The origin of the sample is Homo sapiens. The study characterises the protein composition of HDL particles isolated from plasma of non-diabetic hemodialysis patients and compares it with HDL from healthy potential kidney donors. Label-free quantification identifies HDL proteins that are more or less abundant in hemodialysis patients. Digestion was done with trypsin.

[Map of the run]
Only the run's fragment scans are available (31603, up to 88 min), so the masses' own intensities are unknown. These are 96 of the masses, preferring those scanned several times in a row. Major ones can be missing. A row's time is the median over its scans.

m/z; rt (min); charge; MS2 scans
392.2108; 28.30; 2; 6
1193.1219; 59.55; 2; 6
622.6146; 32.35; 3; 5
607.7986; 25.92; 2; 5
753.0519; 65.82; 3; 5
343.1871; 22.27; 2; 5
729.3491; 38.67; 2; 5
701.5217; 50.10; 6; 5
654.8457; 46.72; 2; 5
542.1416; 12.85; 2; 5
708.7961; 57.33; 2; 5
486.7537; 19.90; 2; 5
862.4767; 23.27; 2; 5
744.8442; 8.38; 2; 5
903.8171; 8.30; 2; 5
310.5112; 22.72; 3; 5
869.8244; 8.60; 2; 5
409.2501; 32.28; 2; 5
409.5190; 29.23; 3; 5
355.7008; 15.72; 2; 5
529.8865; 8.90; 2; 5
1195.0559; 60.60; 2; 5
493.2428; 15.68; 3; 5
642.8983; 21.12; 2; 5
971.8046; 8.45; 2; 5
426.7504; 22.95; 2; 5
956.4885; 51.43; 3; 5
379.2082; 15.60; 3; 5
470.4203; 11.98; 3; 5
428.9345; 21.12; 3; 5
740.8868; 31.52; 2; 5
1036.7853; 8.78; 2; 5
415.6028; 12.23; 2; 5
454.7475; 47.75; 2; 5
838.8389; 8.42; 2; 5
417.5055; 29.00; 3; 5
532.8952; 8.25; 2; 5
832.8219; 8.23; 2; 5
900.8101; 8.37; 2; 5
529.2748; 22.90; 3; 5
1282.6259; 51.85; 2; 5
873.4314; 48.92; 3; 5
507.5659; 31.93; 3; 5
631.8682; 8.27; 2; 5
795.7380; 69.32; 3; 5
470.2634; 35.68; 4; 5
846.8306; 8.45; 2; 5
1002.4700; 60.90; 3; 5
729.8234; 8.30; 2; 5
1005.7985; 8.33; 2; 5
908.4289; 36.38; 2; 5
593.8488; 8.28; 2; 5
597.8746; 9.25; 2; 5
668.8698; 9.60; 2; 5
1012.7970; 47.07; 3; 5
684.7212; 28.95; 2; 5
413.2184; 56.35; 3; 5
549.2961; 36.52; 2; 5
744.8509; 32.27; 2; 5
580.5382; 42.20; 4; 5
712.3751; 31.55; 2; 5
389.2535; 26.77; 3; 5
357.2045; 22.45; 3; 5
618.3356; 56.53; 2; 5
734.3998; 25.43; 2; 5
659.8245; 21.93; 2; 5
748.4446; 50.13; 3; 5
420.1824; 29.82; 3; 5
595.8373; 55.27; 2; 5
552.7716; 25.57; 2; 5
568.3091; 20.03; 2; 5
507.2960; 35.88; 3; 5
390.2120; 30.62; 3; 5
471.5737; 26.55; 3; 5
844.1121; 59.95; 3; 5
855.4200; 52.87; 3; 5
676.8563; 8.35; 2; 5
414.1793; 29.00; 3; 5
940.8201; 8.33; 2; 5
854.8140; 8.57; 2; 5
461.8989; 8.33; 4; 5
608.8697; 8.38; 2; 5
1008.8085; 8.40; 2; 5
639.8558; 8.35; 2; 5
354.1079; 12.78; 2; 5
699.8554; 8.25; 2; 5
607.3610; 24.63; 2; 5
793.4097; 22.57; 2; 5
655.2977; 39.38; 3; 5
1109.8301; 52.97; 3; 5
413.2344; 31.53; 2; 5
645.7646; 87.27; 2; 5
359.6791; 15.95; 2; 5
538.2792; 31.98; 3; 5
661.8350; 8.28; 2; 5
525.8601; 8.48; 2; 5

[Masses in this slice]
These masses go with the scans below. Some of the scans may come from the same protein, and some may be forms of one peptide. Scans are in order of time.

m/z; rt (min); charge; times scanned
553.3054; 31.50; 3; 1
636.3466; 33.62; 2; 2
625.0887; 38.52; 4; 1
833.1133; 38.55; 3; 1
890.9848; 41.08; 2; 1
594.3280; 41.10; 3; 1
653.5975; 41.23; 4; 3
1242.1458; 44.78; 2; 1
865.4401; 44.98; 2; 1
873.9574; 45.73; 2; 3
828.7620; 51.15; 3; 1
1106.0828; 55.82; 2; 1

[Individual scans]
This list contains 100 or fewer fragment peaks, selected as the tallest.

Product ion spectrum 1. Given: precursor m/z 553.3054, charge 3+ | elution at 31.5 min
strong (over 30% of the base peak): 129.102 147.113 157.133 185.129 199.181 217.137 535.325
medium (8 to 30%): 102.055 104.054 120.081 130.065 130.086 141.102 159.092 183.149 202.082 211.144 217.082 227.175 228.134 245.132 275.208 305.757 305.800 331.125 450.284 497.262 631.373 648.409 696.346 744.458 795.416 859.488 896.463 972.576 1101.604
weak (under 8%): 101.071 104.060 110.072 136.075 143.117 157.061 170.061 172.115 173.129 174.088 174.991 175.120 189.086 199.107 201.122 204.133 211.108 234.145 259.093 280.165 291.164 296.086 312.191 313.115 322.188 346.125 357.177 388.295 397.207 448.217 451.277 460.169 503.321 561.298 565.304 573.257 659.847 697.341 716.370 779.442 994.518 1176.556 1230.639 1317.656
Proposed sequence: ILNSEELDIQDLKK
ID confidence: firm
Protein: Apolipoprotein B-100 (APOB, P04114)
Marked peaks:
147.113 y1
275.208 y2
388.295 y3
503.321 y4
631.373 y5
744.458 y6
859.488 y7
972.576 y8
1101.604 y9
1230.639 y10
716.370 y12 2+
227.175 b2
129.102 y1-H2O
130.086 y1-NH3
199.181 a2
313.115 internal NSE-H2O
331.125 internal NSE
346.125 internal SEE
357.177 internal DIQ
460.169 internal NSEE
101.071 immonium Q
102.055 immonium E

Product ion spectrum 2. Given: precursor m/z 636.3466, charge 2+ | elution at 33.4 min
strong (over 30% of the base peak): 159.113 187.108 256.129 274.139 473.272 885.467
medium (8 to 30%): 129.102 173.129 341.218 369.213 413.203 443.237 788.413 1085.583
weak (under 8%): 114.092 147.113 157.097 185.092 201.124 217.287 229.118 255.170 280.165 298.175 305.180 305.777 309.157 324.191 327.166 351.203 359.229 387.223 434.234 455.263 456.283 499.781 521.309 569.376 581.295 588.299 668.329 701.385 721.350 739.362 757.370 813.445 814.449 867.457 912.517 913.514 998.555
Proposed sequence: SVSLPSLDPASAK
ID confidence: firm
Protein: Apolipoprotein B-100 (APOB, P04114)
Marked peaks:
147.113 y1
305.180 y3
473.272 y5
588.299 y6
701.385 y7
788.413 y8
885.467 y9
443.237 y9 2+
998.555 y10
499.781 y10 2+
1085.583 y11
187.108 b2
274.139 b3
387.223 b4
129.102 y1-H2O
201.124 y2-NH3
455.263 y5-H2O
867.457 y9-H2O
434.234 y9-H2O 2+
256.129 b3-H2O
369.213 b4-H2O
159.113 a2
359.229 a4
157.097 internal PS-CO
185.092 internal PS
280.165 internal SLP-H2O
298.175 internal SLP
327.166 internal PASA
413.203 internal PSLD
581.295 internal PSLDPA
Apparently also in the isolation window: DLKVEDIPLAR (2+, m/z 634.86): b2 229.118, b4 456.283, y5 569.376, y7 813.445, y8 912.517

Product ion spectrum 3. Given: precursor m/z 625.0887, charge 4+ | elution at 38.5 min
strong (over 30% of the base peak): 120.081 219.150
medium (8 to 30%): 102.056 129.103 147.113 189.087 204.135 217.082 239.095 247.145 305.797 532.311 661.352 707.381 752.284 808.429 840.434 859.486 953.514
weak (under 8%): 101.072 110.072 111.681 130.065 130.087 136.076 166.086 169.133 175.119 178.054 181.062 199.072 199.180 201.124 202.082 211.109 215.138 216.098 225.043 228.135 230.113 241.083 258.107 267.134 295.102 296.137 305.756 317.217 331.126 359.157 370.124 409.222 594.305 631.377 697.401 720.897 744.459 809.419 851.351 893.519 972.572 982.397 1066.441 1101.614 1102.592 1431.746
Against scan 1, this peptide measures about 839.43 Da heavier. Recurring here: scan 1's y1, y5, y6, y7, y8 and y9.
Proposed sequence: FVASHIANILNSEELDIQDLKK
ID confidence: good
Protein: Apolipoprotein B-100 (APOB, P04114)
Marked peaks:
147.113 y1
631.377 y5
744.459 y6
859.486 y7
972.572 y8
1101.614 y9
1431.746 y12
247.145 b2
840.434 b8
953.514 b9
129.103 y1-H2O
130.087 y1-NH3
219.150 a2
189.087 internal SE-CO
199.072 internal SE-H2O
202.082 internal NS
217.082 internal SE
228.135 internal NI
296.137 internal ASH
331.126 internal NSE
409.222 internal ASHI
101.072 immonium Q
102.056 immonium E
110.072 immonium H
120.081 immonium F

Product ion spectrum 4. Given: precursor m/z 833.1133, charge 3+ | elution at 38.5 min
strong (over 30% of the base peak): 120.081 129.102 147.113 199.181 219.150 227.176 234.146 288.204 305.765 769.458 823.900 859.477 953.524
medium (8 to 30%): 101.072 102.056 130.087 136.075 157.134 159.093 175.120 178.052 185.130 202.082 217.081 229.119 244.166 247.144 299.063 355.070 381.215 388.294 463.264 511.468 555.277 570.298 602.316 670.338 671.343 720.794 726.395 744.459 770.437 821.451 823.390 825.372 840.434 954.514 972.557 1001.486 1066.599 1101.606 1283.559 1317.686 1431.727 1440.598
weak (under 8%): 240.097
Same neutral mass as scan 3, at another charge and at about the same time. Shared peaks include scan 3's b8, b9, y1, y6, y7, y8, y9 and y12.
Proposed sequence: FVASHIANILNSEELDIQDLKK
ID confidence: firm
Protein: Apolipoprotein B-100 (APOB, P04114)
Marked peaks:
147.113 y1
388.294 y3
744.459 y6
859.477 y7
972.557 y8
1101.606 y9
1317.686 y11
1431.727 y12
247.144 b2
726.395 b7
840.434 b8
953.524 b9
1066.599 b10
129.102 y1-H2O
130.087 y1-NH3
219.150 a2
101.072 immonium Q
102.056 immonium E
120.081 immonium F

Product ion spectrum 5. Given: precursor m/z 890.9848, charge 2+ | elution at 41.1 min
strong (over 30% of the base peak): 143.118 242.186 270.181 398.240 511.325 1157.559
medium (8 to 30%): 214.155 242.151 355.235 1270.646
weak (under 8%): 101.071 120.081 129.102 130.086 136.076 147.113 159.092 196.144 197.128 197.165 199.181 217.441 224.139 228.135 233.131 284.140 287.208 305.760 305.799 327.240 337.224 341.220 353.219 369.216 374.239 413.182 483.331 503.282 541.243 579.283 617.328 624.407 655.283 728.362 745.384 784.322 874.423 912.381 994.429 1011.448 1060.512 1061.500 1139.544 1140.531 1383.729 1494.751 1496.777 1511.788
Proposed sequence: (cam)-IVQILPWEQNEQVK
ID confidence: fair
Protein: Apolipoprotein B-100 (APOB, P04114), if the peptide is right
Marked peaks:
147.113 y1
374.239 y3
503.282 y4
617.328 y5
745.384 y6
874.423 y7
1060.512 y8
1157.559 y9
579.283 y9 2+
1270.646 y10
1383.729 y11
1511.788 y12
270.181 b2
398.240 b3
511.325 b4
624.407 b5
129.102 y1-H2O
130.086 y1-NH3
728.362 y6-NH3
1139.544 y9-H2O
1140.531 y9-NH3
1494.751 y12-NH3
143.118 a1
242.186 a2
483.331 a4
214.155 internal QI-CO
228.135 internal VQ
242.151 internal QI
284.140 internal PW
341.220 internal VQI
355.235 internal QIL
413.182 internal PWE
541.243 internal PWEQ
655.283 internal PWEQN
784.322 internal PWEQNE
101.071 immonium Q
159.092 immonium W

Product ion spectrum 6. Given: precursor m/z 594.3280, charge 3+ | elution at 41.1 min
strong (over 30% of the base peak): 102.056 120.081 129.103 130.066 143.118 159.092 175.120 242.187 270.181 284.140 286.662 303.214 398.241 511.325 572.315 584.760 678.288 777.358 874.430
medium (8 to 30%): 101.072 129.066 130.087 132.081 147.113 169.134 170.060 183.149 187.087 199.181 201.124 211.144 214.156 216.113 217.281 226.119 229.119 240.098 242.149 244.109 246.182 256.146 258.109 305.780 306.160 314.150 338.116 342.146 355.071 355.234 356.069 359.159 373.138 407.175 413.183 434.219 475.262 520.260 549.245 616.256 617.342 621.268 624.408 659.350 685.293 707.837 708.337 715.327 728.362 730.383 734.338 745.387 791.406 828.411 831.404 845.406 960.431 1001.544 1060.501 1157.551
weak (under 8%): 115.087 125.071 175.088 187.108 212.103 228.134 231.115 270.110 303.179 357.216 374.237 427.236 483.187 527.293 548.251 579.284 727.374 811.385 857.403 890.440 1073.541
Proposed sequence: (cam)-IVQILPWEQNEQVK
ID confidence: tentative
Protein: Apolipoprotein B-100 (APOB, P04114), if the peptide is right
Marked peaks:
147.113 y1
246.182 y2
374.237 y3
745.387 y6
874.430 y7
1060.501 y8
1157.551 y9
579.284 y9 2+
270.181 b2
398.241 b3
511.325 b4
624.408 b5
129.103 y1-H2O
130.087 y1-NH3
357.216 y3-NH3
727.374 y6-H2O
728.362 y6-NH3
857.403 y7-NH3
143.118 a1
242.187 a2
355.234 internal QIL
413.183 internal PWE
101.072 immonium Q
102.056 immonium E
159.092 immonium W

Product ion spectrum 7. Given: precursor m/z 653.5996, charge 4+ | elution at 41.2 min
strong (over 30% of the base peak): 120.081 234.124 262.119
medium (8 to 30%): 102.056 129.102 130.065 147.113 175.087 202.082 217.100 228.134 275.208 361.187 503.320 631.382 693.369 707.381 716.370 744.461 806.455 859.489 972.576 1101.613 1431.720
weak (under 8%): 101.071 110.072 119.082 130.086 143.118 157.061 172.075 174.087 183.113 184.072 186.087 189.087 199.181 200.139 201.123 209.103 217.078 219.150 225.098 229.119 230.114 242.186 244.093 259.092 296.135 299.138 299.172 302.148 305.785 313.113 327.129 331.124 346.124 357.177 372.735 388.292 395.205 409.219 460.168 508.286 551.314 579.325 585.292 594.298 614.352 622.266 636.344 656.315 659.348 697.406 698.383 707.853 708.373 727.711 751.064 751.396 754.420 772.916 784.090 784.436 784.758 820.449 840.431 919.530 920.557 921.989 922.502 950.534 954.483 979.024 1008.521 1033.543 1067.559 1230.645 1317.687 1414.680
Compared with scan 3, the neutral mass is about 114.04 Da heavier. The peaks in common include that scan's y1, y5, y6, y7, y8, y9 and y12. Moved by the same mass: scan 3's b2 to 361.187 (b3 here), b8 to 954.483 (b9 here), b9 to 1067.559 (b10 here).
Proposed sequence: NFVASHIANILNSEELDIQDLKK
ID confidence: firm
Protein: Apolipoprotein B-100 (APOB, P04114)
Marked peaks:
147.113 y1
275.208 y2
388.292 y3
503.320 y4
631.382 y5
744.461 y6
372.735 y6 2+
859.489 y7
972.576 y8
1101.613 y9
551.314 y9 2+
1230.645 y10
1317.687 y11
659.348 y11 2+
1431.720 y12
716.370 y12 2+
772.916 y13 2+
921.989 y16 2+
698.383 y18 3+
751.064 y20 3+
784.090 y21 3+
262.119 b2
361.187 b3
656.315 b6
840.431 b8
954.483 b9
1067.559 b10
129.102 y1-H2O
130.086 y1-NH3
614.352 y5-NH3
707.853 y12-NH3 2+
820.449 y14-H2O 2+
751.396 b7-H2O
234.124 a2
174.087 internal NS-CO
184.072 internal NS-H2O
186.087 internal AN
200.139 internal NI-CO
201.123 internal LD-CO
202.082 internal NS
225.098 internal SH
228.134 internal NI
229.119 internal LD
242.186 internal LK
244.093 internal QD
259.092 internal EE
296.135 internal ASH
299.172 internal IAN
313.113 internal NSE-H2O
331.124 internal NSE
346.124 internal SEE
357.177 internal DIQ
395.205 internal VASH
409.219 internal ASHI
460.168 internal NSEE
101.071 immonium Q
102.056 immonium E
110.072 immonium H
120.081 immonium F

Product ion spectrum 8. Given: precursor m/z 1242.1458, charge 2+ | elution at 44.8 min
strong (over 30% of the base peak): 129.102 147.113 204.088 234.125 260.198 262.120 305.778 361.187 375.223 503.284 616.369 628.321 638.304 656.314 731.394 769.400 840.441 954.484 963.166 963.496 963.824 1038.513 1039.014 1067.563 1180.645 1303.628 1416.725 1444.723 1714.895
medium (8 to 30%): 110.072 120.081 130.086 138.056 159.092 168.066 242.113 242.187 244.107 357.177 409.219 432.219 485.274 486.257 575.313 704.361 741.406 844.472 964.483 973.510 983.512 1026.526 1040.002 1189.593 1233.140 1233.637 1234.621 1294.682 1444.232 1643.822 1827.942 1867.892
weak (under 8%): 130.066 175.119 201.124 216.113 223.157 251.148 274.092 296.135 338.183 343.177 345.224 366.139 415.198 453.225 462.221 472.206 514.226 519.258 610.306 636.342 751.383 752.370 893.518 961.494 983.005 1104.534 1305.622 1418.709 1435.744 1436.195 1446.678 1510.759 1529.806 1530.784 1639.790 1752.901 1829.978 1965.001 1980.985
Relative to scan 7, the neutral mass is about 128.09 Da lighter. The peaks in common include scan 7's b2, b3, b6, b8, b9, b10 and y1. Shifted by that mass: that scan's y3 to 260.198 (y2 here), y4 to 375.223 (y3 here), y5 to 503.284 (y4 here), y6 to 616.369 (y5 here), y7 to 731.394 (y6 here).
Proposed sequence: NFVASHIANILNSEELDIQDLK
ID confidence: firm
Protein: Apolipoprotein B-100 (APOB, P04114)
Marked peaks:
147.113 y1
260.198 y2
375.223 y3
503.284 y4
616.369 y5
731.394 y6
844.472 y7
973.510 y8
1189.593 y10
1303.628 y11
1416.725 y12
1529.806 y13
1643.822 y14
1714.895 y15
1827.942 y16
1965.001 y17
983.005 y17 2+
1026.526 y18 2+
262.120 b2
361.187 b3
432.219 b4
519.258 b5
656.314 b6
769.400 b7
840.441 b8
954.484 b9
1067.563 b10
1180.645 b11
1294.682 b12
1510.759 b14
1639.790 b15
1752.901 b16
1867.892 b17
1980.985 b18
129.102 y1-H2O
130.086 y1-NH3
242.187 y2-H2O
485.274 y4-H2O
486.257 y4-NH3
244.107 b2-H2O
343.177 b3-H2O
415.198 b4-NH3
638.304 b6-H2O
751.383 b7-H2O
752.370 b7-NH3
234.125 a2
628.321 a6
741.406 a7
1233.140 precursor-H2O 2+
1233.637 precursor-NH3 2+
223.157 internal HI-CO
251.148 internal HI
296.135 internal ASH
338.183 internal SHI
357.177 internal DIQ
409.219 internal ASHI
472.206 internal DIQD
110.072 immonium H
120.081 immonium F

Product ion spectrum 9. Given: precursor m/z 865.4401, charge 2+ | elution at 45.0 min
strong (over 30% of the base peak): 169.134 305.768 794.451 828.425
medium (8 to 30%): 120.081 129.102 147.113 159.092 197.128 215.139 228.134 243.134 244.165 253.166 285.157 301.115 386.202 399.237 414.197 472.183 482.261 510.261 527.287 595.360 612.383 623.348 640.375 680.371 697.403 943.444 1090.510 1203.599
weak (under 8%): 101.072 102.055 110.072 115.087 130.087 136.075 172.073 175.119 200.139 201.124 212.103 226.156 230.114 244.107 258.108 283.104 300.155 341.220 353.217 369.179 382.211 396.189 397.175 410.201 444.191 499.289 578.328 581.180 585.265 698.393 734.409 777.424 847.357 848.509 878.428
Proposed sequence: IEGNLIFDPN(-nh3)NYLPK
ID confidence: speculative
Next best: IEGNLIFDPNN(-nh3)YLPK, speculative
Protein: Apolipoprotein B-100 (APOB, P04114), if the peptide is right
Marked peaks (best match):
147.113 y1
244.165 y2
828.425 y7
943.444 y8
1090.510 y9
1203.599 y10
243.134 b2
300.155 b3
414.197 b4
527.287 b5
640.375 b6
129.102 y1-H2O
130.087 y1-NH3
226.156 y2-H2O
396.189 b4-H2O
397.175 b4-NH3
510.261 b5-NH3
623.348 b6-NH3
215.139 a2
386.202 a4
499.289 a5
283.104 internal EGN-H2O
285.157 internal GNL
301.115 internal EGN
341.220 internal NLI
472.183 internal PN(-nh3)NY
585.265 internal PN(-nh3)NYL
102.055 immonium E
120.081 immonium F
136.075 immonium Y

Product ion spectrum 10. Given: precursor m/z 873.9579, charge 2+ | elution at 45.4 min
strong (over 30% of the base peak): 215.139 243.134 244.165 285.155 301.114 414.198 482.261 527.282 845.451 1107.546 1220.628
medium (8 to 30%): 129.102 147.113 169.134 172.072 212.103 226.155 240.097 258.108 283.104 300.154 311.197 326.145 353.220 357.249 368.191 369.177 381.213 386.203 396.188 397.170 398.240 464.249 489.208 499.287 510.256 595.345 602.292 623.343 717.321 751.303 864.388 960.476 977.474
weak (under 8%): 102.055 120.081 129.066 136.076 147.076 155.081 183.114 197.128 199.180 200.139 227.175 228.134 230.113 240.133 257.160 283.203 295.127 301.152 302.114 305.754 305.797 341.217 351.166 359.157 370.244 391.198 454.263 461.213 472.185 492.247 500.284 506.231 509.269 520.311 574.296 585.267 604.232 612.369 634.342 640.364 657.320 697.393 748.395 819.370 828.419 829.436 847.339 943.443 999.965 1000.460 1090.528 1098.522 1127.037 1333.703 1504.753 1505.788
Proposed sequence: IEGNLIFDPNNYLPK
ID confidence: firm
Protein: Apolipoprotein B-100 (APOB, P04114)
Marked peaks:
147.113 y1
244.165 y2
357.249 y3
520.311 y4
748.395 y6
845.451 y7
960.476 y8
1107.546 y9
1220.628 y10
1333.703 y11
243.134 b2
300.154 b3
414.198 b4
527.282 b5
640.364 b6
129.102 y1-H2O
226.155 y2-H2O
828.419 y7-NH3
943.443 y8-NH3
396.188 b4-H2O
397.170 b4-NH3
509.269 b5-H2O
510.256 b5-NH3
623.343 b6-NH3
215.139 a2
386.203 a4
499.287 a5
612.369 a6
172.072 internal GN
199.180 internal LI-CO
200.139 internal NL-CO
212.103 internal PN
227.175 internal LI
228.134 internal NL
283.104 internal EGN-H2O
285.155 internal GNL
301.114 internal EGN
326.145 internal PNN
341.217 internal NLI
391.198 internal NYL
398.240 internal GNLI
489.208 internal PNNY
602.292 internal PNNYL
102.055 immonium E
120.081 immonium F
136.076 immonium Y

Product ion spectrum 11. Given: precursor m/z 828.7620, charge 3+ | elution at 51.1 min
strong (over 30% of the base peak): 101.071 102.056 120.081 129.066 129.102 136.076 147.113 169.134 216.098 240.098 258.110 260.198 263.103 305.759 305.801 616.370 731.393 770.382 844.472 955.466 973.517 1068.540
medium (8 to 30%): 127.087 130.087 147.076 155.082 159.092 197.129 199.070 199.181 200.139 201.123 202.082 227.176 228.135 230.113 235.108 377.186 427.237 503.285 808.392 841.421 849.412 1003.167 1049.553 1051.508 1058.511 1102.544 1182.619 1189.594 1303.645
Compared with scan 8, this peptide measures about 0.99 Da heavier. Shared peaks include scan 8's y2, y4, y5, y6, y7, y8, y10 and y11. Moved by the same mass: scan 8's b2 to 263.103, b7 to 770.382, b8 to 841.421, b9 to 955.466, b10 to 1068.540.
Proposed sequence: N(deam)FVASHIANILNSEELDIQDLK
ID confidence: firm
Protein: Apolipoprotein B-100 (APOB, P04114)
Marked peaks:
147.113 y1
260.198 y2
503.285 y4
616.370 y5
731.393 y6
844.472 y7
973.517 y8
1102.544 y9
1189.594 y10
1303.645 y11
263.103 b2
770.382 b7
841.421 b8
955.466 b9
1068.540 b10
129.102 y1-H2O
130.087 y1-NH3
377.186 b7-NH3 2+
1051.508 b10-NH3
235.108 a2
199.181 internal IL-CO
200.139 internal NI-CO
202.082 internal NS
227.176 internal IL
228.135 internal NI
101.071 immonium Q
102.056 immonium E
120.081 immonium F

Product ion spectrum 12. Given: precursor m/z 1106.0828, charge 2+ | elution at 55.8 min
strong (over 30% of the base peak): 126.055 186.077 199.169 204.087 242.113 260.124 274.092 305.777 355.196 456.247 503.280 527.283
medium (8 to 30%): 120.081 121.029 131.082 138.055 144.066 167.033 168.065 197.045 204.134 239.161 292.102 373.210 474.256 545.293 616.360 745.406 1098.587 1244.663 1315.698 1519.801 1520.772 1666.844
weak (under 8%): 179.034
Proposed sequence: (cam)-TTLTAFGFASADLIEIGLEGK
ID confidence: fair
Protein: Apolipoprotein B-100 (APOB, P04114), if the peptide is right
Marked peaks:
204.134 y2
503.280 y5
616.360 y6
745.406 y7
1244.663 y12
1315.698 y13
1519.801 y15
1666.844 y16
260.124 b2
373.210 b3
474.256 b4
545.293 b5
242.113 b2-H2O
355.196 b3-H2O
456.247 b4-H2O
527.283 b5-H2O
131.082 a1
120.081 immonium F

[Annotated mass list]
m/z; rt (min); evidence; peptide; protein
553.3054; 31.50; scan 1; ILNSEELDIQDLKK; APOB
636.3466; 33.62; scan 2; SVSLPSLDPASAK; APOB
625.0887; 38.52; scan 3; FVASHIANILNSEELDIQDLKK; APOB
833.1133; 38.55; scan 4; FVASHIANILNSEELDIQDLKK; APOB
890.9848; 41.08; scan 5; (cam)-IVQILPWEQNEQVK (uncertain); APOB, if the peptide is right
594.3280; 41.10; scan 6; (cam)-IVQILPWEQNEQVK (only a guess); APOB, if the peptide is right
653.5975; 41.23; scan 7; NFVASHIANILNSEELDIQDLKK; APOB
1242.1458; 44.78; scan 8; NFVASHIANILNSEELDIQDLK; APOB
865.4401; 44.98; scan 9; IEGNLIFDPN(-nh3)NYLPK (only a guess); APOB, if the peptide is right
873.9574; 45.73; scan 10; IEGNLIFDPNNYLPK; APOB
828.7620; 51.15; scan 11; N(deam)FVASHIANILNSEELDIQDLK; APOB
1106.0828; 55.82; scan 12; (cam)-TTLTAFGFASADLIEIGLEGK (uncertain); APOB, if the peptide is right

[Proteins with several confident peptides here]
- Scans 1, 2, 3, 4, 7, 8, 10 and 11: 6 peptides of Apolipoprotein B-100 (APOB, P04114). These scans cover residues 591-613 and 642-669 of its 4563 residues. Scans 5, 6, 9 and 12 may belong here too.